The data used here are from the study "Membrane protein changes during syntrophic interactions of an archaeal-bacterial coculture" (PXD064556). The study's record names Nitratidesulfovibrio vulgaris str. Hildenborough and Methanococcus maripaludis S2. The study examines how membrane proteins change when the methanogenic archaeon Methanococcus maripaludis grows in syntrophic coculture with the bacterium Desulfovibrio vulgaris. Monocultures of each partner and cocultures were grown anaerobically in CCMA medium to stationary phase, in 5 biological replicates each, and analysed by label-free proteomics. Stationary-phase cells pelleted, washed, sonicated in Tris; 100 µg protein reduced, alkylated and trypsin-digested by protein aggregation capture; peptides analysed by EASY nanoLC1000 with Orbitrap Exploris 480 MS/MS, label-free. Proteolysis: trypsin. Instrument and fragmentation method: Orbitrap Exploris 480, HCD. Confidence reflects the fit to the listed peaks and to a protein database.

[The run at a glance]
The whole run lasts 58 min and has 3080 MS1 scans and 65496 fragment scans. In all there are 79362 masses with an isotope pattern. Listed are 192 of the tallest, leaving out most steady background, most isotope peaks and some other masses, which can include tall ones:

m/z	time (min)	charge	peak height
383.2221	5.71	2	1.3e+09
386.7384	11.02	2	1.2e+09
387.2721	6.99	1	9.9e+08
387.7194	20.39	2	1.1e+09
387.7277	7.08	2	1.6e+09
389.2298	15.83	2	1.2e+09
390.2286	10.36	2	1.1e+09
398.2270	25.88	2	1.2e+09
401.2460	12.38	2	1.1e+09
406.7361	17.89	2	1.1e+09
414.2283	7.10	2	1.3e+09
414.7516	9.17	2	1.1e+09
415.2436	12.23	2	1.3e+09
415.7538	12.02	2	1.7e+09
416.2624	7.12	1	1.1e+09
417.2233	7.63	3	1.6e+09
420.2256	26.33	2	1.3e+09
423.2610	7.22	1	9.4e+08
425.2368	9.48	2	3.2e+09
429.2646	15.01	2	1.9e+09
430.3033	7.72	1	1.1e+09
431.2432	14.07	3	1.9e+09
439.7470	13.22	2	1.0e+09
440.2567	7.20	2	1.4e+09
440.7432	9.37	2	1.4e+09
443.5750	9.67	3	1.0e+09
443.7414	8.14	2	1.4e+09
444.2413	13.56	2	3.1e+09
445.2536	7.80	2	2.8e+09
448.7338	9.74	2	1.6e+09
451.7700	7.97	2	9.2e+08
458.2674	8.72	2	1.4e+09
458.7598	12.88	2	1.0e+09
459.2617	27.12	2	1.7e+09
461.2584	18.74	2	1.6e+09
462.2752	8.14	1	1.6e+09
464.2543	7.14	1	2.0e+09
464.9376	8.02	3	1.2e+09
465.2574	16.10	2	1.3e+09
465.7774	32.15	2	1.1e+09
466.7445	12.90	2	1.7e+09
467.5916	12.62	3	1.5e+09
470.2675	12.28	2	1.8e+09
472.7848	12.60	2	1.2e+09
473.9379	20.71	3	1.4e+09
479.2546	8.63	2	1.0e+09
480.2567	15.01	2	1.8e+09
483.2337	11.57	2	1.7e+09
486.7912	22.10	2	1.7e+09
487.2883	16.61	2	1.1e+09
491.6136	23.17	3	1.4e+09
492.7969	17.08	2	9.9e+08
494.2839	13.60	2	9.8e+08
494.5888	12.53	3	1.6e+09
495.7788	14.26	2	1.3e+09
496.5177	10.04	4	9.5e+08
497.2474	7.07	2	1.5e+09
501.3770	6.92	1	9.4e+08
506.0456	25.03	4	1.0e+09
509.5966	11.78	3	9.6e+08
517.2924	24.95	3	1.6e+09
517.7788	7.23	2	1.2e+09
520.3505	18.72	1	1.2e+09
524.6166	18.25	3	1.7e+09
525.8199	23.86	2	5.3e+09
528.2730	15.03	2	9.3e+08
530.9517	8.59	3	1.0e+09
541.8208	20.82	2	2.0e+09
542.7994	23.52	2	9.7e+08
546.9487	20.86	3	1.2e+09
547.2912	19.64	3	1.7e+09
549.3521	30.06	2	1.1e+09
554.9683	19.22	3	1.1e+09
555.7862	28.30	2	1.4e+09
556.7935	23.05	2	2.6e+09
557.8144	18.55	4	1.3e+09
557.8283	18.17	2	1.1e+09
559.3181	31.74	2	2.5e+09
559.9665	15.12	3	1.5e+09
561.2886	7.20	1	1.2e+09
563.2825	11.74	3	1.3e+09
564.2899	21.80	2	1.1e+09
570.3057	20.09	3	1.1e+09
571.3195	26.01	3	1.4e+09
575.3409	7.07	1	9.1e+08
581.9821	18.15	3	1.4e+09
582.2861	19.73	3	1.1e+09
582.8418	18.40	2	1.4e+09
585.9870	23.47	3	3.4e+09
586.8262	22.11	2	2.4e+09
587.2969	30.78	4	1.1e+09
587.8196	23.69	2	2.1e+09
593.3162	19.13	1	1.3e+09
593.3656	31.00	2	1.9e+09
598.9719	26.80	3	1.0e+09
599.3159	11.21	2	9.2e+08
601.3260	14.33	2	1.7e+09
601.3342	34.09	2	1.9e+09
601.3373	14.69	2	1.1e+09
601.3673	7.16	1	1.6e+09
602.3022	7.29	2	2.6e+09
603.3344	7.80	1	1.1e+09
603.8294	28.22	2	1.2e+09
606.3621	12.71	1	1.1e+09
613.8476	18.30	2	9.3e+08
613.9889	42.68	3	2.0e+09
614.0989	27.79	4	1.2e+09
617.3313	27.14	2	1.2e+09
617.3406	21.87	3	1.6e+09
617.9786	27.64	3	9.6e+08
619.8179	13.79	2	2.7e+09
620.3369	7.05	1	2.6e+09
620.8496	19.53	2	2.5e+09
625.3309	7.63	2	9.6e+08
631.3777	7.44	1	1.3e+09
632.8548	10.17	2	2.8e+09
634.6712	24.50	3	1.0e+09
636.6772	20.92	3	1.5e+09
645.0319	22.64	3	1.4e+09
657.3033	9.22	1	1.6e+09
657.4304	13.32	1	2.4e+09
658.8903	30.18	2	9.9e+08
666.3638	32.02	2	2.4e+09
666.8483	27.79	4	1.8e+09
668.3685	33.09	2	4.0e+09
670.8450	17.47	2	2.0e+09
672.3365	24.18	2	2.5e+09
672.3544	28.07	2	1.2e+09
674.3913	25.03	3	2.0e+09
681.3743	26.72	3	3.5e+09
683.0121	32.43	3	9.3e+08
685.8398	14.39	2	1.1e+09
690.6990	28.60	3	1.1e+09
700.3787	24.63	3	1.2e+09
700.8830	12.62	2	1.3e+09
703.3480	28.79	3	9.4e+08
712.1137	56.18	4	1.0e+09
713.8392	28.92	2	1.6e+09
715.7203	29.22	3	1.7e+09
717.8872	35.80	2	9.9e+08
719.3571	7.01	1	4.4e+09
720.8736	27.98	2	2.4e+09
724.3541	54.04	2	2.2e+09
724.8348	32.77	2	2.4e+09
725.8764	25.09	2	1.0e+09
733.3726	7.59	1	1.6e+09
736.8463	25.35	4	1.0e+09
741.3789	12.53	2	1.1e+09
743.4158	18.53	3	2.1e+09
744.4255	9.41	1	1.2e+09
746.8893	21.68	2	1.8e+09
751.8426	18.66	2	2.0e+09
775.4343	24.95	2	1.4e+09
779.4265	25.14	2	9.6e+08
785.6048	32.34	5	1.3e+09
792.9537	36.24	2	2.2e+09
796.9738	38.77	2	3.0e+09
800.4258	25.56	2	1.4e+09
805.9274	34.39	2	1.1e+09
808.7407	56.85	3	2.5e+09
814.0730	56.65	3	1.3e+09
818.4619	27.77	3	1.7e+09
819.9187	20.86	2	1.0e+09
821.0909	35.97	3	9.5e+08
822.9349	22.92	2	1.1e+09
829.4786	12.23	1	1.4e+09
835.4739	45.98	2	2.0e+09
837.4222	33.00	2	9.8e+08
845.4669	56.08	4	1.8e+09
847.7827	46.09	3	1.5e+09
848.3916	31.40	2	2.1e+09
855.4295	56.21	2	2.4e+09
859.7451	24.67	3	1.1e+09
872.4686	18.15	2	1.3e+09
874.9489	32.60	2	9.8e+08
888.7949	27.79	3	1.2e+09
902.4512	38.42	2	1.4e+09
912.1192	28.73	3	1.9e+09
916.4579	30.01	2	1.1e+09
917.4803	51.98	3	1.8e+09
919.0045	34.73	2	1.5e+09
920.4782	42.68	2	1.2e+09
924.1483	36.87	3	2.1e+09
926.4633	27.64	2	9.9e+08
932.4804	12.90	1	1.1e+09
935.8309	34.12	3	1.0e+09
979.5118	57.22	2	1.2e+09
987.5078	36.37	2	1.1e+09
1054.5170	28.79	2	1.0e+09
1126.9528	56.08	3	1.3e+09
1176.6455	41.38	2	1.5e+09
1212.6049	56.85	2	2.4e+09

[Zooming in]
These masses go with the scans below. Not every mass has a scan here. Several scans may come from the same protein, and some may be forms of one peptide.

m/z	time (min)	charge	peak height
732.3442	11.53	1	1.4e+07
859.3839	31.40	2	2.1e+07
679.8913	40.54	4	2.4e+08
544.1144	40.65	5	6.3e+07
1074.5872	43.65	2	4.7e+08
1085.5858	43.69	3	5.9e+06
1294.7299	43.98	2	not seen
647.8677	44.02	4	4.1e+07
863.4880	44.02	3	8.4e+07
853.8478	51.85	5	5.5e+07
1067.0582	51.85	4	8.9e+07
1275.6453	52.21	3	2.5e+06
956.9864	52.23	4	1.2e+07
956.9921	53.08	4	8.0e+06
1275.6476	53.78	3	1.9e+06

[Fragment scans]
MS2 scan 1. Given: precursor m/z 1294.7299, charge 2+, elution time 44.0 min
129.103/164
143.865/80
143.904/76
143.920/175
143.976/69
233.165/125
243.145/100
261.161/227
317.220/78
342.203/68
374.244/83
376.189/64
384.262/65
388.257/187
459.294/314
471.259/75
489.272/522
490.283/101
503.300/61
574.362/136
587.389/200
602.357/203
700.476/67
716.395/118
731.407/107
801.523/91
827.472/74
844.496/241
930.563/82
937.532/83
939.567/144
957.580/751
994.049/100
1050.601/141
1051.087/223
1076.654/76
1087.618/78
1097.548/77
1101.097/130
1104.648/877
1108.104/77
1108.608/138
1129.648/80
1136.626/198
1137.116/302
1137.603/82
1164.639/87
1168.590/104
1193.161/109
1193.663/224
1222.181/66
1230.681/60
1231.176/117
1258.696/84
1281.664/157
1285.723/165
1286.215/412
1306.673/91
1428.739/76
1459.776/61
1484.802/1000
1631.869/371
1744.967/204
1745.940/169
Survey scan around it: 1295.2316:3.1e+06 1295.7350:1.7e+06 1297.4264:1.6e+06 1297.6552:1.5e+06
Rank 1: FLIDINKLFPEEQAETLKAAIGK 50%; FLIDINKLFPEEQAETIKAAIGK 50%
These differ only by I and L, which have the same mass.
Fragment assignments (top candidate):
| m/z | ion |
|---|---|
| 317.220 | y3 |
| 388.257 | y4 |
| 459.294 | y5 |
| 587.389 | y6 |
| 700.476 | y7 |
| 801.523 | y8 |
| 930.563 | y9 |
| 1258.696 | y12 |
| 1484.802 | y14 |
| 1631.869 | y15 |
| 1744.967 | y16 |
| 994.049 | y18(2+) |
| 1050.601 | y19(2+) |
| 1108.104 | y20(2+) |
| 1164.639 | y21(2+) |
| 261.161 | b2 |
| 374.244 | b3 |
| 489.272 | b4 |
| 602.357 | b5 |
| 716.395 | b6 |
| 844.496 | b7 |
| 957.580 | b8 |
| 1104.648 | b9 |
| 1459.776 | b12 |
| 1101.097 | b19(2+) |
| 1136.626 | b20(2+) |
| 1193.161 | b21(2+) |
| 129.103 | y1-H2O |
| 471.259 | b4-H2O |
| 827.472 | b7-NH3 |
| 939.567 | b8-H2O |
| 1087.618 | b9-NH3 |
| 233.165 | a2 |
| 574.362 | a5 |
| 1076.654 | a9 |
| 1285.723 | precursor-H2O(2+) |
| 1286.215 | precursor-NH3(2+) |
| 243.145 | internal NK |
| 342.203 | internal LID |
| 384.262 | internal LKAA |
| 503.300 | internal NKLF |
| 1108.608 | y20(2+) isotope |
| 1193.663 | b21(2+) isotope |

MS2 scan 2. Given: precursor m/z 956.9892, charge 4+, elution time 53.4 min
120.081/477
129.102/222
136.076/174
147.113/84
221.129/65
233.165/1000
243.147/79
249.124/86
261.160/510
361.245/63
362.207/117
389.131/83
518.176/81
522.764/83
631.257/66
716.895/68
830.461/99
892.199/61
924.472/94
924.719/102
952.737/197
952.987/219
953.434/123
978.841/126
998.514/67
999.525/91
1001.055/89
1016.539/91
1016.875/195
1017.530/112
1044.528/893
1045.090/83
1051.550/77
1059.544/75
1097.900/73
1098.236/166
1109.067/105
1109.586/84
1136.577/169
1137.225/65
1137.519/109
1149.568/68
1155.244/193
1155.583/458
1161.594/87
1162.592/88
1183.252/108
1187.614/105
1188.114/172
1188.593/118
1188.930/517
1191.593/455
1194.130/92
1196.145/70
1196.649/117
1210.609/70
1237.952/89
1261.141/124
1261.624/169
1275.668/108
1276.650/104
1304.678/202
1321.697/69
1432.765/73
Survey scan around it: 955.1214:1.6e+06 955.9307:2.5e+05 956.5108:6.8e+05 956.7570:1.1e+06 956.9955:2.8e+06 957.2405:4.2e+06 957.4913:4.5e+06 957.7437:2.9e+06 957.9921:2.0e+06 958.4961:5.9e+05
Rank 1: IFTGDDELADELDSRFLIDINKLFPEEQAETLK 50%; IFTGDDELADELDSRFLIDINKLFPEEQAETIK 50%
These differ only by I and L, which have the same mass.
Fragment assignments (top candidate):
| m/z | ion |
|---|---|
| 147.113 | y1 |
| 361.245 | y3 |
| 1044.528 | y9 |
| 522.764 | y9(2+) |
| 1191.593 | y10 |
| 1304.678 | y11 |
| 1432.765 | y12 |
| 716.895 | y12(2+) |
| 830.461 | y14(2+) |
| 1001.055 | y17(2+) |
| 1196.145 | y20(2+) |
| 978.841 | y25(3+) |
| 1016.539 | y26(3+) |
| 1059.544 | y27(3+) |
| 1097.900 | y28(3+) |
| 1155.244 | y30(3+) |
| 1188.930 | y31(3+) |
| 1237.952 | y32(3+) |
| 261.160 | b2 |
| 362.207 | b3 |
| 1261.141 | b22(2+) |
| 1155.583 | b30(3+) |
| 129.102 | y1-H2O |
| 243.147 | b2-H2O |
| 233.165 | a2 |
| 952.737 | precursor-NH3(4+) |
| 221.129 | internal FT-CO |
| 249.124 | internal FT |
| 389.131 | internal TGDD |
| 120.081 | immonium F |
| 952.987 | precursor-NH3(4+) isotope |
| 1016.875 | y26(3+) isotope |
| 1098.236 | y28(3+) isotope |
| 1196.649 | y20(2+) isotope |

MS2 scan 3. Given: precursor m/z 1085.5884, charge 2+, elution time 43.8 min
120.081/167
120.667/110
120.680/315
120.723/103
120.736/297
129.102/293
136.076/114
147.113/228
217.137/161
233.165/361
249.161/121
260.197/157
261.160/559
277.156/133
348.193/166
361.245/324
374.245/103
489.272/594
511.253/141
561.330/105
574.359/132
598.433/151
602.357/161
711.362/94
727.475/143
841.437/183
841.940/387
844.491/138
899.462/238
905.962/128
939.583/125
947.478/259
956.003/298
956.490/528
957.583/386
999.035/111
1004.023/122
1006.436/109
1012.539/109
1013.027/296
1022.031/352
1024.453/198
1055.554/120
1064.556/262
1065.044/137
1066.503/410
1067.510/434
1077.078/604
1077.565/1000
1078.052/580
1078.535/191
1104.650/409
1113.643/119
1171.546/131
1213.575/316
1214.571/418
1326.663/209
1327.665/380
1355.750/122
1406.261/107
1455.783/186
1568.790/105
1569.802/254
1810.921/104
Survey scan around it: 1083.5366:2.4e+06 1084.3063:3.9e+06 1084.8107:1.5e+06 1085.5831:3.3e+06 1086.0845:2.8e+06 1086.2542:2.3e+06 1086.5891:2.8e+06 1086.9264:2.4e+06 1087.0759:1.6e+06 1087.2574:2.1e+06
Rank 1: FLIDINKLFPEEQAETLK with a sodium ion in place of a proton (+21.982 Da); the site is not settled 45%; FLIDINKLFPEEQAETIK plus a sodium ion in place of a proton (+21.982 Da), site not determined 45%
These differ only by I and L, which have the same mass.
Fragment assignments (top candidate):
| m/z | ion |
|---|---|
| 147.113 | y1 |
| 260.197 | y2 |
| 361.245 | y3 |
| 561.330 | y5 |
| 1066.503 | y9 |
| 1213.575 | y10 |
| 1326.663 | y11 |
| 1568.790 | y13 |
| 841.437 | y14(2+) |
| 261.160 | b2 |
| 374.245 | b3 |
| 489.272 | b4 |
| 602.357 | b5 |
| 844.491 | b7 |
| 957.583 | b8 |
| 1104.650 | b9 |
| 129.102 | y1-H2O |
| 947.478 | b16-NH3(2+) |
| 1004.023 | b17-NH3(2+) |
| 233.165 | a2 |
| 574.359 | a5 |
| 120.081 | immonium F |
| 1067.510 | y9 isotope |
| 1214.571 | y10 isotope |

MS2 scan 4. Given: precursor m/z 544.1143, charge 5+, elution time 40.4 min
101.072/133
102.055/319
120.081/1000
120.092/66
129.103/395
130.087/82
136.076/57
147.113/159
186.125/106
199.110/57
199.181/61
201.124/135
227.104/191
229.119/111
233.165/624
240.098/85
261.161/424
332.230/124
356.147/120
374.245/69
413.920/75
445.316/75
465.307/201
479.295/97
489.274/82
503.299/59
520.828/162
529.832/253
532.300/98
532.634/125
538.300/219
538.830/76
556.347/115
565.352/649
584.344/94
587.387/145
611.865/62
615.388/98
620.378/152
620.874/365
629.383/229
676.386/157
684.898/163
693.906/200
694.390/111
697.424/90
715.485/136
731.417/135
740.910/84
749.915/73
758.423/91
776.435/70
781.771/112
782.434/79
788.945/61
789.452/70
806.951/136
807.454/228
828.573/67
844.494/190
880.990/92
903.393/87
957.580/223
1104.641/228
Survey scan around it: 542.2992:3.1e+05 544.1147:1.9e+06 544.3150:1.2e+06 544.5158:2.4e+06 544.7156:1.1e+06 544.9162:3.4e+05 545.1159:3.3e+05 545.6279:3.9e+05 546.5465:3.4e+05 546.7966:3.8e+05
Rank 1: FLIDINKLFPEEQAETLKAAIGKK 50%; FLIDINKLFPEEQAETIKAAIGKK 50%
These differ only by I and L, which have the same mass.
Fragment assignments (top candidate):
| m/z | ion |
|---|---|
| 147.113 | y1 |
| 332.230 | y3 |
| 445.316 | y4 |
| 587.387 | y6 |
| 715.485 | y7 |
| 828.573 | y8 |
| 465.307 | y9(2+) |
| 529.832 | y10(2+) |
| 565.352 | y11(2+) |
| 629.383 | y12(2+) |
| 693.906 | y13(2+) |
| 758.423 | y14(2+) |
| 806.951 | y15(2+) |
| 538.300 | y15(3+) |
| 781.771 | y21(3+) |
| 261.161 | b2 |
| 374.245 | b3 |
| 489.274 | b4 |
| 844.494 | b7 |
| 957.580 | b8 |
| 479.295 | b8(2+) |
| 1104.641 | b9 |
| 129.103 | y1-H2O |
| 130.087 | y1-NH3 |
| 520.828 | y10-H2O(2+) |
| 556.347 | y11-H2O(2+) |
| 620.378 | y12-H2O(2+) |
| 620.874 | y12-NH3(2+) |
| 684.898 | y13-H2O(2+) |
| 749.915 | y14-NH3(2+) |
| 584.344 | b5-H2O |
| 233.165 | a2 |
| 186.125 | internal GK |
| 199.110 | internal PE-CO |
| 201.124 | internal ID-CO |
| 227.104 | internal PE |
| 229.119 | internal ID |
| 356.147 | internal PEE |
| 503.299 | internal NKLF |
| 101.072 | immonium Q |
| 102.055 | immonium E |
| 120.081 | immonium F |
| 807.454 | y15(2+) isotope |

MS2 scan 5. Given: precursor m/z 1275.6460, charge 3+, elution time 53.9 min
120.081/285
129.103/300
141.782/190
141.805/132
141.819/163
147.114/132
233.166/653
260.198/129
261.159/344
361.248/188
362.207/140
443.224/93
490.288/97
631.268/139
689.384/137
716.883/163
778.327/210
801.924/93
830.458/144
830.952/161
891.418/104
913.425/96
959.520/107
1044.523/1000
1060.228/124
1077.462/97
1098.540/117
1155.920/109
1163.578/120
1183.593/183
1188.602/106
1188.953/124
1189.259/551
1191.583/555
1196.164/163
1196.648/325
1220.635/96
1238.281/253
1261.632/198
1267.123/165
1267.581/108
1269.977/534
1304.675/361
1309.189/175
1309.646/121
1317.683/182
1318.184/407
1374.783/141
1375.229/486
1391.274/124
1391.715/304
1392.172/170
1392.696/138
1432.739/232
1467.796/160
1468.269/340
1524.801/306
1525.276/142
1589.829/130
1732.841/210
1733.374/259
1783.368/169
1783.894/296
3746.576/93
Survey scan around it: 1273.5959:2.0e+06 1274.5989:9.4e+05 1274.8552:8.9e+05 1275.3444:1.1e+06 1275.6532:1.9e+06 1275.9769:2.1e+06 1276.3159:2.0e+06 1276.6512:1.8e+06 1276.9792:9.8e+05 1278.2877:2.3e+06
Rank 1: IFTGDDELADELDSRFLIDINKLFPEEQAETLK 50%; IFTGDDELADELDSRFLIDINKLFPEEQAETIK 50%
These differ only by I and L, which have the same mass.
Fragment assignments (top candidate):
| m/z | ion |
|---|---|
| 147.114 | y1 |
| 260.198 | y2 |
| 361.248 | y3 |
| 490.288 | y4 |
| 689.384 | y6 |
| 1044.523 | y9 |
| 1191.583 | y10 |
| 1304.675 | y11 |
| 716.883 | y12(2+) |
| 830.458 | y14(2+) |
| 1196.164 | y20(2+) |
| 261.159 | b2 |
| 362.207 | b3 |
| 778.327 | b7 |
| 891.418 | b8 |
| 1077.462 | b10 |
| 1317.683 | b23(2+) |
| 1732.841 | b30(2+) |
| 1783.368 | b31(2+) |
| 129.103 | y1-H2O |
| 631.268 | b6-H2O |
| 233.166 | a2 |
| 1269.977 | precursor-NH3(3+) |
| 120.081 | immonium F |
| 1318.184 | b23(2+) isotope |

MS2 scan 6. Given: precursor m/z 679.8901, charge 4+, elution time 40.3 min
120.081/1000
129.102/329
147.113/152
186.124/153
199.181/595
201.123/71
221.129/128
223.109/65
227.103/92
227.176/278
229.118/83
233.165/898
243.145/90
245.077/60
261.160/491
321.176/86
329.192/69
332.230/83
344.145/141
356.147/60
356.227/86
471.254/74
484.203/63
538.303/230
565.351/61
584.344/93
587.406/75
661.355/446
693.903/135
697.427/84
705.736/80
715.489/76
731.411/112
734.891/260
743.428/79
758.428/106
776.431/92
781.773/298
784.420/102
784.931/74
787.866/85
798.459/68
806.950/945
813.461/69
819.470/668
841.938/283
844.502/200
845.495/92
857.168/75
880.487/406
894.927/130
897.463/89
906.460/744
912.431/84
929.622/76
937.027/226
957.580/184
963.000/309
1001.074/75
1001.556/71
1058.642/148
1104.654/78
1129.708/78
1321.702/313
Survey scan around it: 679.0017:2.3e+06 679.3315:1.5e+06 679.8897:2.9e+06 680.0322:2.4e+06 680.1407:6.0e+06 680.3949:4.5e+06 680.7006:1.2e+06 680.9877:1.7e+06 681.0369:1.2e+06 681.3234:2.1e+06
Rank 1: FLIDINKLFPEEQAETLKAAIGKK 50%; FLIDINKLFPEEQAETIKAAIGKK 50%
These differ only by I and L, which have the same mass.
Fragment assignments (top candidate):
| m/z | ion |
|---|---|
| 147.113 | y1 |
| 332.230 | y3 |
| 715.489 | y7 |
| 929.622 | y9 |
| 1129.708 | y11 |
| 565.351 | y11(2+) |
| 693.903 | y13(2+) |
| 758.428 | y14(2+) |
| 806.950 | y15(2+) |
| 538.303 | y15(3+) |
| 880.487 | y16(2+) |
| 937.027 | y17(2+) |
| 1001.074 | y18(2+) |
| 705.736 | y19(3+) |
| 743.428 | y20(3+) |
| 781.773 | y21(3+) |
| 819.470 | y22(3+) |
| 857.168 | y23(3+) |
| 261.160 | b2 |
| 844.502 | b7 |
| 957.580 | b8 |
| 1104.654 | b9 |
| 129.102 | y1-H2O |
| 471.254 | b4-H2O |
| 584.344 | b5-H2O |
| 233.165 | a2 |
| 186.124 | internal GK |
| 199.181 | internal LI-CO |
| 201.123 | internal ID-CO |
| 227.103 | internal PE |
| 227.176 | internal LI |
| 229.118 | internal ID |
| 243.145 | internal NK |
| 356.147 | internal PEE |
| 484.203 | internal PEEQ |
| 120.081 | immonium F |

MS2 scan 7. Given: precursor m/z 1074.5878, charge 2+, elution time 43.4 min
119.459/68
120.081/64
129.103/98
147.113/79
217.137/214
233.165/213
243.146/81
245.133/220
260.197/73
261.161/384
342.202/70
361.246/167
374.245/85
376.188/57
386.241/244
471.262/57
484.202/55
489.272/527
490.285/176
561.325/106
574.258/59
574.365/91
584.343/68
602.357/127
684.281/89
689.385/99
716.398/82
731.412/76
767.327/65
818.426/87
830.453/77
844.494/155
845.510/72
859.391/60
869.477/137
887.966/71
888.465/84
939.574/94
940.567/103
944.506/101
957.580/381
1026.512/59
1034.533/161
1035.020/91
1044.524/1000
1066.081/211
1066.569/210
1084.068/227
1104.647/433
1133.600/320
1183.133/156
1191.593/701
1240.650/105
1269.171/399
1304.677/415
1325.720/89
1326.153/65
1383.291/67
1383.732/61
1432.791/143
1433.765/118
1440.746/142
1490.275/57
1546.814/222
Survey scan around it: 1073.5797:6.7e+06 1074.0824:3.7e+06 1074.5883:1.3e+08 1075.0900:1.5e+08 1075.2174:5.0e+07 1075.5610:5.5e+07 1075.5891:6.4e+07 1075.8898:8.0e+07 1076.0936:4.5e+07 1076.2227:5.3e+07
Rank 1: FLIDINKLFPEEQAETLK 50%; FLIDINKLFPEEQAETIK 50%
These differ only by I and L, which have the same mass.
Fragment assignments (top candidate):
| m/z | ion |
|---|---|
| 147.113 | y1 |
| 260.197 | y2 |
| 361.246 | y3 |
| 490.285 | y4 |
| 561.325 | y5 |
| 689.385 | y6 |
| 818.426 | y7 |
| 1044.524 | y9 |
| 1191.593 | y10 |
| 1304.677 | y11 |
| 1546.814 | y13 |
| 830.453 | y14(2+) |
| 887.966 | y15(2+) |
| 944.506 | y16(2+) |
| 261.161 | b2 |
| 374.245 | b3 |
| 489.272 | b4 |
| 602.357 | b5 |
| 716.398 | b6 |
| 844.494 | b7 |
| 957.580 | b8 |
| 1104.647 | b9 |
| 129.103 | y1-H2O |
| 1026.512 | y9-H2O |
| 471.262 | b4-H2O |
| 584.343 | b5-H2O |
| 939.574 | b8-H2O |
| 233.165 | a2 |
| 574.365 | a5 |
| 1066.081 | precursor-NH3(2+) |
| 243.146 | internal NK |
| 342.202 | internal LID |
| 484.202 | internal PEEQ |
| 684.281 | internal PEEQAE |
| 120.081 | immonium F |
| 888.465 | y15(2+) isotope |

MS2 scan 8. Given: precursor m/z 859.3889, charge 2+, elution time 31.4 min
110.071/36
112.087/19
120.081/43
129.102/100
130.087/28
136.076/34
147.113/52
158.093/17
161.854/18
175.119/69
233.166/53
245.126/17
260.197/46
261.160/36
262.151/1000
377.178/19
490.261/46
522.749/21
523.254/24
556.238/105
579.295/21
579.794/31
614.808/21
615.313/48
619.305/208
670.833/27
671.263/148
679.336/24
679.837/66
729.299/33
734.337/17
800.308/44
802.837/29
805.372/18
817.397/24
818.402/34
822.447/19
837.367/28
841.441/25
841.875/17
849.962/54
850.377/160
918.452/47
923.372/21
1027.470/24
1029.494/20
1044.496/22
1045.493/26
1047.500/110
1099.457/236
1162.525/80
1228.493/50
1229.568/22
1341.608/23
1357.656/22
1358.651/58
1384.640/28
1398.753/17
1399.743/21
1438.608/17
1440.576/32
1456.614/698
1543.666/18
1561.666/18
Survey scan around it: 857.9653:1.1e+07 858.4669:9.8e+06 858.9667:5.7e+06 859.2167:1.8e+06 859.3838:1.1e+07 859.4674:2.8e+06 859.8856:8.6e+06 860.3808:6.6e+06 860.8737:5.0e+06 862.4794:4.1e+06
Rank 1: IFTGDDELADELDSR with a sodium ion in place of a proton (+21.982 Da); the site is not settled 90%
Fragment assignments:
| m/z | ion |
|---|---|
| 175.119 | y1 |
| 262.151 | y2 |
| 377.178 | y3 |
| 490.261 | y4 |
| 619.305 | y5 |
| 734.337 | y6 |
| 805.372 | y7 |
| 918.452 | y8 |
| 1047.500 | y9 |
| 1162.525 | y10 |
| 729.299 | y13(2+) |
| 802.837 | y14(2+) |
| 261.160 | b2 |
| 556.238 | b5 |
| 671.263 | b6 |
| 800.308 | b7 |
| 1099.457 | b10 |
| 1228.493 | b11 |
| 1456.614 | b13 |
| 158.093 | y1-NH3 |
| 245.126 | y2-NH3 |
| 1029.494 | y9-H2O |
| 1440.576 | y13-NH3 |
| 1438.608 | b13-H2O |
| 233.166 | a2 |
| 850.377 | precursor-H2O(2+) |
| 112.087 | immonium R-NH3 |
| 120.081 | immonium F |

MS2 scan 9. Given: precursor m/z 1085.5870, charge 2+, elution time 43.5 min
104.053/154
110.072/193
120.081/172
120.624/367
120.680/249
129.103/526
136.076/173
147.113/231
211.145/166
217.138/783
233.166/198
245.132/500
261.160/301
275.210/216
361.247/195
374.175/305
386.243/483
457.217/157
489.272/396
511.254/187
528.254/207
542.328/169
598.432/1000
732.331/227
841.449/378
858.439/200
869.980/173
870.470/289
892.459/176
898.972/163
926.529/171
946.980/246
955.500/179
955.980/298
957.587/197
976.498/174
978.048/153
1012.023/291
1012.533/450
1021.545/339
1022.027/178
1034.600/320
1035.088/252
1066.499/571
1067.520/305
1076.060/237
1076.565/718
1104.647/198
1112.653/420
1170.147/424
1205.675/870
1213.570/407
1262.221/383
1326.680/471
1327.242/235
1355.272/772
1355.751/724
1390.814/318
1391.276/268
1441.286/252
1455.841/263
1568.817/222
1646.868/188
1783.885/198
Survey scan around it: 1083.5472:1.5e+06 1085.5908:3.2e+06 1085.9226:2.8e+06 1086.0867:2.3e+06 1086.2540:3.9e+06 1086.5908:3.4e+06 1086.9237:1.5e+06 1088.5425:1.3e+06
Rank 1: FLIDINKLFPEEQAETLK with a sodium ion in place of a proton (+21.982 Da); the site is not settled 45%; FLIDINKLFPEEQAETIK with a sodium ion in place of a proton (+21.982 Da); the site is not settled 45%
These differ only by I and L, which have the same mass.
Fragment assignments (top candidate):
| m/z | ion |
|---|---|
| 147.113 | y1 |
| 361.247 | y3 |
| 1066.499 | y9 |
| 1213.570 | y10 |
| 1326.680 | y11 |
| 1568.817 | y13 |
| 841.449 | y14(2+) |
| 898.972 | y15(2+) |
| 955.500 | y16(2+) |
| 1012.023 | y17(2+) |
| 261.160 | b2 |
| 489.272 | b4 |
| 957.587 | b8 |
| 1104.647 | b9 |
| 955.980 | b16(2+) |
| 1012.533 | b17(2+) |
| 129.103 | y1-H2O |
| 946.980 | b16-H2O(2+) |
| 233.166 | a2 |
| 1076.565 | precursor-H2O(2+) |
| 374.175 | internal FPE |
| 120.081 | immonium F |

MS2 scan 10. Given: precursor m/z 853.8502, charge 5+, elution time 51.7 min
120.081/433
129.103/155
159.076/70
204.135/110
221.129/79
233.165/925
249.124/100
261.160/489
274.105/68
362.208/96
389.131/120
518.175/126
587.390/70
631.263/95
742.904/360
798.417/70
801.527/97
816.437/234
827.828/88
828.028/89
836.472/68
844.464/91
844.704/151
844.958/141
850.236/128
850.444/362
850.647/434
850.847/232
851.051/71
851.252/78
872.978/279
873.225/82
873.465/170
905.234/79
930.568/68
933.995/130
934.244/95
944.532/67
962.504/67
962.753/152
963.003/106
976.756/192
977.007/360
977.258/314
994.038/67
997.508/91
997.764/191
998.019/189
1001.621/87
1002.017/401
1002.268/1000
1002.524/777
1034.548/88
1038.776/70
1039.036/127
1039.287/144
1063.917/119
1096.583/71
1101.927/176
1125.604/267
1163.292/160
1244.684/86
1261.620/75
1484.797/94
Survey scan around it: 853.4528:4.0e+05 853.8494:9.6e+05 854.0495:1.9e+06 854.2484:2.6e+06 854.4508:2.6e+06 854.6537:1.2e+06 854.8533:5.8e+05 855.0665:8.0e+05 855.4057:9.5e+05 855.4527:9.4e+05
Rank 1: IFTGDDELADELDSRFLIDINKLFPEEQAETLKAAIGK 45%; IFTGDDELADELDSRFLIDINKLFPEEQAETIKAAIGK 45%
These differ only by I and L, which have the same mass.
Fragment assignments (top candidate):
| m/z | ion |
|---|---|
| 204.135 | y2 |
| 587.390 | y6 |
| 801.527 | y8 |
| 930.568 | y9 |
| 1484.797 | y14 |
| 742.904 | y14(2+) |
| 816.437 | y15(2+) |
| 872.978 | y16(2+) |
| 944.532 | y25(3+) |
| 1101.927 | y29(3+) |
| 1125.604 | y30(3+) |
| 1163.292 | y31(3+) |
| 261.160 | b2 |
| 362.208 | b3 |
| 129.103 | y1-H2O |
| 233.165 | a2 |
| 850.236 | precursor-H2O(5+) |
| 850.444 | precursor-NH3(5+) |
| 274.105 | internal TGD |
| 389.131 | internal TGDD |
| 120.081 | immonium F |
| 850.647 | precursor-NH3(5+) isotope |
| 850.847 | precursor-NH3(5+) 2nd isotope |
| 851.051 | precursor-NH3(5+) 3rd isotope |

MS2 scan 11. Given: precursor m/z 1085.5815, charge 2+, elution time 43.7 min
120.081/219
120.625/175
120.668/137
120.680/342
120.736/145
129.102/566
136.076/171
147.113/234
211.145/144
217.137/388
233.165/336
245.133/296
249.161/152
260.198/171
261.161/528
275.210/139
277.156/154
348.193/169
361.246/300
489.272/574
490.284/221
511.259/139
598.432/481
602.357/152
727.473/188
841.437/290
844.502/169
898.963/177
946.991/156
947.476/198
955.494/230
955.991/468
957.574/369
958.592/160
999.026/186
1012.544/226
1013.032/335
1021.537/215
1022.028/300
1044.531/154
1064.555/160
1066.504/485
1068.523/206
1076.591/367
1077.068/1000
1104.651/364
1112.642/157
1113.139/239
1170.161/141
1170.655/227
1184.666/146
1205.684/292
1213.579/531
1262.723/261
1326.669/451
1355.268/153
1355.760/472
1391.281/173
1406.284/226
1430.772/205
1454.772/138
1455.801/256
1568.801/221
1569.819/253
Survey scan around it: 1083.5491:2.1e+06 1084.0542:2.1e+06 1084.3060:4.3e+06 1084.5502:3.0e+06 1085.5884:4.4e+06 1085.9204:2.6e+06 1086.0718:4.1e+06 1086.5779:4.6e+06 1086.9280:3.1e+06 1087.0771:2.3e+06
Rank 1: FLIDINKLFPEEQAETLK plus a sodium ion in place of a proton (+21.982 Da), site not determined 45%; FLIDINKLFPEEQAETIK, carrying a sodium ion in place of a proton (+21.982 Da) at an undetermined site 45%
These differ only by I and L, which have the same mass.
Fragment assignments (top candidate):
| m/z | ion |
|---|---|
| 147.113 | y1 |
| 260.198 | y2 |
| 361.246 | y3 |
| 490.284 | y4 |
| 1066.504 | y9 |
| 1213.579 | y10 |
| 1326.669 | y11 |
| 1454.772 | y12 |
| 1568.801 | y13 |
| 841.437 | y14(2+) |
| 898.963 | y15(2+) |
| 955.494 | y16(2+) |
| 261.161 | b2 |
| 489.272 | b4 |
| 602.357 | b5 |
| 844.502 | b7 |
| 957.574 | b8 |
| 1104.651 | b9 |
| 955.991 | b16(2+) |
| 129.102 | y1-H2O |
| 1184.666 | b10-NH3 |
| 946.991 | b16-H2O(2+) |
| 947.476 | b16-NH3(2+) |
| 233.165 | a2 |
| 1077.068 | precursor-NH3(2+) |
| 120.081 | immonium F |

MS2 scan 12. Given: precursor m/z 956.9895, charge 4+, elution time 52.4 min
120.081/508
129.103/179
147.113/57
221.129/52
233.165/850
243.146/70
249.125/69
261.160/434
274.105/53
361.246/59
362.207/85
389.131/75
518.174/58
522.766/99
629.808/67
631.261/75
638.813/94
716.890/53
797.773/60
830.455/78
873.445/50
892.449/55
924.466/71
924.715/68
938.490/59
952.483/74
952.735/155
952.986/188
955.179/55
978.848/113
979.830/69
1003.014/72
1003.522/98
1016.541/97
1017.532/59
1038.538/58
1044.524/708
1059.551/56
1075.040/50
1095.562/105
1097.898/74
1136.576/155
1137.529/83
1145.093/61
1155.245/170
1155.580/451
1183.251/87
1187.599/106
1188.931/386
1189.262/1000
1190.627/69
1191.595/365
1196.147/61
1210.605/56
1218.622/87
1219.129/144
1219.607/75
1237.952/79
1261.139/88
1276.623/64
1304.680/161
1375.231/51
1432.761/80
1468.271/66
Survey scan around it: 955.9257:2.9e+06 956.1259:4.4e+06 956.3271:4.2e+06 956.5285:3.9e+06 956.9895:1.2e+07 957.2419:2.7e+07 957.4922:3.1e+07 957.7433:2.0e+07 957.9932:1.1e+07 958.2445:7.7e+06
Rank 1: IFTGDDELADELDSRFLIDINKLFPEEQAETLK 50%; IFTGDDELADELDSRFLIDINKLFPEEQAETIK 50%
These differ only by I and L, which have the same mass.
Fragment assignments (top candidate):
| m/z | ion |
|---|---|
| 147.113 | y1 |
| 361.246 | y3 |
| 1044.524 | y9 |
| 522.766 | y9(2+) |
| 1191.595 | y10 |
| 1304.680 | y11 |
| 1432.761 | y12 |
| 716.890 | y12(2+) |
| 830.455 | y14(2+) |
| 1196.147 | y20(2+) |
| 797.773 | y20(3+) |
| 978.848 | y25(3+) |
| 1016.541 | y26(3+) |
| 1059.551 | y27(3+) |
| 1097.898 | y28(3+) |
| 1155.245 | y30(3+) |
| 1188.931 | y31(3+) |
| 1237.952 | y32(3+) |
| 261.160 | b2 |
| 362.207 | b3 |
| 1261.139 | b22(2+) |
| 1189.262 | b31(3+) |
| 129.103 | y1-H2O |
| 233.165 | a2 |
| 952.483 | precursor-H2O(4+) |
| 952.735 | precursor-NH3(4+) |
| 221.129 | internal FT-CO |
| 243.146 | internal NK |
| 249.125 | internal FT |
| 274.105 | internal TGD |
| 389.131 | internal TGDD |
| 120.081 | immonium F |
| 952.986 | precursor-NH3(4+) isotope |
| 1155.580 | y30(3+) isotope |

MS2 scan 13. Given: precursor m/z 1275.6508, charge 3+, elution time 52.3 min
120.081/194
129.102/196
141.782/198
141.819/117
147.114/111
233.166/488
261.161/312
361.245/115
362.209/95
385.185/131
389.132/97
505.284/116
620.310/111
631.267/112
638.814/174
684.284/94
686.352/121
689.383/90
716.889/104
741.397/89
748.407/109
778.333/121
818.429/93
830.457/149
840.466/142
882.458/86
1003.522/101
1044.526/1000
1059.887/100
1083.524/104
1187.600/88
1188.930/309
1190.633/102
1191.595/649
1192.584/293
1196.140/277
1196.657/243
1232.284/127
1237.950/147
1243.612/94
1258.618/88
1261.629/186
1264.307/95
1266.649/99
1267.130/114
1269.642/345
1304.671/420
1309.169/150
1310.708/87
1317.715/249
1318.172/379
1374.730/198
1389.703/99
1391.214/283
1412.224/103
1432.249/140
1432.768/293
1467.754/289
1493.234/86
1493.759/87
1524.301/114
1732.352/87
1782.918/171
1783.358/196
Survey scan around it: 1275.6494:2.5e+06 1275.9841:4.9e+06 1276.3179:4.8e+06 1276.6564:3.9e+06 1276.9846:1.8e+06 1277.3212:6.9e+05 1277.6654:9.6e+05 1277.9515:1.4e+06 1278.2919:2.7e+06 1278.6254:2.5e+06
Rank 1: IFTGDDELADELDSRFLIDINKLFPEEQAETLK 50%; IFTGDDELADELDSRFLIDINKLFPEEQAETIK 50%
These differ only by I and L, which have the same mass.
Fragment assignments (top candidate):
| m/z | ion |
|---|---|
| 147.114 | y1 |
| 361.245 | y3 |
| 689.383 | y6 |
| 818.429 | y7 |
| 1044.526 | y9 |
| 1191.595 | y10 |
| 1304.671 | y11 |
| 1432.768 | y12 |
| 716.889 | y12(2+) |
| 830.457 | y14(2+) |
| 1196.140 | y20(2+) |
| 1374.730 | y23(2+) |
| 1432.249 | y24(2+) |
| 1467.754 | y25(2+) |
| 1524.301 | y26(2+) |
| 1732.352 | y30(2+) |
| 1782.918 | y31(2+) |
| 1188.930 | y31(3+) |
| 1237.950 | y32(3+) |
| 261.161 | b2 |
| 362.209 | b3 |
| 778.333 | b7 |
| 1083.524 | b19(2+) |
| 1391.214 | b24(2+) |
| 1783.358 | b31(2+) |
| 129.102 | y1-H2O |
| 631.267 | b6-H2O |
| 1309.169 | b23-NH3(2+) |
| 233.166 | a2 |
| 1269.642 | precursor-H2O(3+) |
| 389.132 | internal TGDD |
| 684.284 | internal PEEQAE |
| 120.081 | immonium F |

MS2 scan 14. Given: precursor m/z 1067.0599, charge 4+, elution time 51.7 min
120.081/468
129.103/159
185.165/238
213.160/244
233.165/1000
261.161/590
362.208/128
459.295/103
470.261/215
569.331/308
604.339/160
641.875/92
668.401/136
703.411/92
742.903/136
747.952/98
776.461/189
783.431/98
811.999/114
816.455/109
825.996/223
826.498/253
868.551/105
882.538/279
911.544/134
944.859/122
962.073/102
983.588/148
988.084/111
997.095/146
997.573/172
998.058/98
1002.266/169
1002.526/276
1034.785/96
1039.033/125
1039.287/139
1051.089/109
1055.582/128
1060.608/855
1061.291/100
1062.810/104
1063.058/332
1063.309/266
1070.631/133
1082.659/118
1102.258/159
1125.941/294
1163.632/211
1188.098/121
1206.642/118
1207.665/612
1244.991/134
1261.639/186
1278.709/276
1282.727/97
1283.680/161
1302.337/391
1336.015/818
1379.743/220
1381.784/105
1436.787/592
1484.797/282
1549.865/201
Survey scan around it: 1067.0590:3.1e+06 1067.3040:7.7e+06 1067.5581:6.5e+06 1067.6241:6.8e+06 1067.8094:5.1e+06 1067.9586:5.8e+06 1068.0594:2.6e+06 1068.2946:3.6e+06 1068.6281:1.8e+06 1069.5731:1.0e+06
Rank 1: IFTGDDELADELDSRFLIDINKLFPEEQAETLKAAIGK 30%; IFTGDDELADELDSRFLIDINKLFPEEQAETIKAAIGK 30%
These differ only by I and L, which have the same mass.
Fragment assignments (top candidate):
| m/z | ion |
|---|---|
| 459.295 | y5 |
| 1484.797 | y14 |
| 742.903 | y14(2+) |
| 261.161 | b2 |
| 362.208 | b3 |
| 129.103 | y1-H2O |
| 983.588 | y10-H2O |
| 233.165 | a2 |
| 120.081 | immonium F |
Further peaks fit a co-eluting peptide: LVEQVVDKGSKVVIGVLGTAFPFIVTGTTPK/3 at m/z 1067.29, with b2 213.160, b4 470.261, b5 569.331, b6 668.401, b7 783.431, b10 1055.582, y10 1060.608, y12 1278.709, y14 1436.787, y15 1549.865

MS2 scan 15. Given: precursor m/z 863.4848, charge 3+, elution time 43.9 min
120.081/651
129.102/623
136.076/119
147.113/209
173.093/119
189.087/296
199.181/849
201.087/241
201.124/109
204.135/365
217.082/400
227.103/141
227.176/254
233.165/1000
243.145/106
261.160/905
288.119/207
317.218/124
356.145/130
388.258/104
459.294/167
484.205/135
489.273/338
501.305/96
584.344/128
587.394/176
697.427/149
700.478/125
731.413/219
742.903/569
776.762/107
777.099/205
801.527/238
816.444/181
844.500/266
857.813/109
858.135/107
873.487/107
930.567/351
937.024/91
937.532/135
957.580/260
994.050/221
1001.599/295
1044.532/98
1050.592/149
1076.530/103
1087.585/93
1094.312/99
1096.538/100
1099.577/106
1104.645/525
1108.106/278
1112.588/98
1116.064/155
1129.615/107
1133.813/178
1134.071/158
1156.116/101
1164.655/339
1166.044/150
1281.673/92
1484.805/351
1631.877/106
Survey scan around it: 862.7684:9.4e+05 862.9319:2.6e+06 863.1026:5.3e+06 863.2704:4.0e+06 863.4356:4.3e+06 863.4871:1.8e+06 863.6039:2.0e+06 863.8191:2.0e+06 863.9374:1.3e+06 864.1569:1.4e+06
Rank 1: FLIDINKLFPEEQAETLKAAIGK 50%; FLIDINKLFPEEQAETIKAAIGK 50%
These differ only by I and L, which have the same mass.
Fragment assignments (top candidate):
| m/z | ion |
|---|---|
| 147.113 | y1 |
| 204.135 | y2 |
| 317.218 | y3 |
| 388.258 | y4 |
| 459.294 | y5 |
| 587.394 | y6 |
| 700.478 | y7 |
| 801.527 | y8 |
| 930.567 | y9 |
| 1001.599 | y10 |
| 501.305 | y10(2+) |
| 1484.805 | y14 |
| 742.903 | y14(2+) |
| 1631.877 | y15 |
| 816.444 | y15(2+) |
| 937.024 | y17(2+) |
| 994.050 | y18(2+) |
| 1050.592 | y19(2+) |
| 1108.106 | y20(2+) |
| 1164.655 | y21(2+) |
| 261.160 | b2 |
| 489.273 | b4 |
| 844.500 | b7 |
| 957.580 | b8 |
| 1104.645 | b9 |
| 129.102 | y1-H2O |
| 584.344 | b5-H2O |
| 233.165 | a2 |
| 857.813 | precursor-NH3(3+) |
| 173.093 | internal AE-CO |
| 199.181 | internal LI-CO |
| 201.087 | internal AE |
| 227.103 | internal PE |
| 227.176 | internal LI |
| 243.145 | internal NK |
| 356.145 | internal PEE |
| 484.205 | internal PEEQ |
| 120.081 | immonium F |
| 937.532 | y17(2+) isotope |

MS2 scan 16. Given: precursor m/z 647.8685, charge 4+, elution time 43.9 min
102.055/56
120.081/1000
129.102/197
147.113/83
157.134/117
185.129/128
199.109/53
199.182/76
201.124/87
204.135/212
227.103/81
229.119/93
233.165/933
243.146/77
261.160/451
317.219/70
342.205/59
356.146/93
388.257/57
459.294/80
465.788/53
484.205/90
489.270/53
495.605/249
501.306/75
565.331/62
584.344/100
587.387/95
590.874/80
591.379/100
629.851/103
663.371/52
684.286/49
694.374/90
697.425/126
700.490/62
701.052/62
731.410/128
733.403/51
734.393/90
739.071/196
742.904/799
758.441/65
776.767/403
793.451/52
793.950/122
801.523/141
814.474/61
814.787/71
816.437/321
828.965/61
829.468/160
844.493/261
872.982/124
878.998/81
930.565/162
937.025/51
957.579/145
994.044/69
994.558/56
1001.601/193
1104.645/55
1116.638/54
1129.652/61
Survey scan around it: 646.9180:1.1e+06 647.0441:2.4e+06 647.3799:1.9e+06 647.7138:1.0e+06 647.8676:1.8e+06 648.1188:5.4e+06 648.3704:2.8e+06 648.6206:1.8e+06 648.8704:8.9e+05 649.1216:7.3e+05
Rank 1: FLIDINKLFPEEQAETLKAAIGK 50%; FLIDINKLFPEEQAETIKAAIGK 50%
These differ only by I and L, which have the same mass.
Fragment assignments (top candidate):
| m/z | ion |
|---|---|
| 147.113 | y1 |
| 204.135 | y2 |
| 317.219 | y3 |
| 388.257 | y4 |
| 459.294 | y5 |
| 587.387 | y6 |
| 801.523 | y8 |
| 930.565 | y9 |
| 465.788 | y9(2+) |
| 1001.601 | y10 |
| 501.306 | y10(2+) |
| 1129.652 | y11 |
| 565.331 | y11(2+) |
| 629.851 | y12(2+) |
| 694.374 | y13(2+) |
| 742.904 | y14(2+) |
| 495.605 | y14(3+) |
| 816.437 | y15(2+) |
| 872.982 | y16(2+) |
| 937.025 | y17(2+) |
| 994.044 | y18(2+) |
| 739.071 | y20(3+) |
| 776.767 | y21(3+) |
| 814.474 | y22(3+) |
| 261.160 | b2 |
| 489.270 | b4 |
| 844.493 | b7 |
| 957.579 | b8 |
| 1104.645 | b9 |
| 734.393 | b19(3+) |
| 814.787 | b22(3+) |
| 129.102 | y1-H2O |
| 243.146 | b2-H2O |
| 584.344 | b5-H2O |
| 233.165 | a2 |
| 157.134 | internal AI-CO |
| 185.129 | internal AI |
| 199.109 | internal PE-CO |
| 201.124 | internal ID-CO |
| 227.103 | internal PE |
| 229.119 | internal ID |
| 342.205 | internal LID |
| 356.146 | internal PEE |
| 484.205 | internal PEEQ |
| 684.286 | internal PEEQAE |
| 102.055 | immonium E |
| 120.081 | immonium F |

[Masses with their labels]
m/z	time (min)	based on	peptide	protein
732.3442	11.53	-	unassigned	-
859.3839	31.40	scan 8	IFTGDDELADELDSR, carrying a sodium ion in place of a proton (+21.982 Da) at an undetermined site	mcrA
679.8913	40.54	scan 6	FLIDINKLFPEEQAETLKAAIGKK (I or L uncertain)	mcrA
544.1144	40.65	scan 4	FLIDINKLFPEEQAETLKAAIGKK (I or L uncertain)	mcrA
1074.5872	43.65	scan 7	FLIDINKLFPEEQAETLK (I or L uncertain)	mcrA
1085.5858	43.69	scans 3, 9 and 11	FLIDINKLFPEEQAETLK + a sodium ion in place of a proton (+21.982 Da) (site open) (I or L uncertain)	mcrA
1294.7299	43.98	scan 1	FLIDINKLFPEEQAETLKAAIGK (I or L uncertain)	mcrA
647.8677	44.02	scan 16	FLIDINKLFPEEQAETLKAAIGK (I or L uncertain)	mcrA
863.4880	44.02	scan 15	FLIDINKLFPEEQAETLKAAIGK (I or L uncertain)	mcrA
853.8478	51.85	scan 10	IFTGDDELADELDSRFLIDINKLFPEEQAETLKAAIGK (I or L uncertain)	mcrA
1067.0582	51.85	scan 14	IFTGDDELADELDSRFLIDINKLFPEEQAETLKAAIGK (only a guess)	mcrA, if the peptide is right
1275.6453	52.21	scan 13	IFTGDDELADELDSRFLIDINKLFPEEQAETLK (I or L uncertain)	mcrA
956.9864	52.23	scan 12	IFTGDDELADELDSRFLIDINKLFPEEQAETLK (I or L uncertain)	mcrA
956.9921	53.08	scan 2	IFTGDDELADELDSRFLIDINKLFPEEQAETLK (I or L uncertain)	mcrA
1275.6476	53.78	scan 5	IFTGDDELADELDSRFLIDINKLFPEEQAETLK (I or L uncertain)	mcrA

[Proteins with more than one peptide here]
- Scans 1, 2, 3, 4, 5, 6, 7, 8, 9, 10, 11, 12, 13, 15 and 16: 6 peptides of Methyl-coenzyme M reductase subunit alpha (mcrA, Q6LWZ5). These scans cover residues 169-207 of its 553 residues. Scan 14 may belong here too.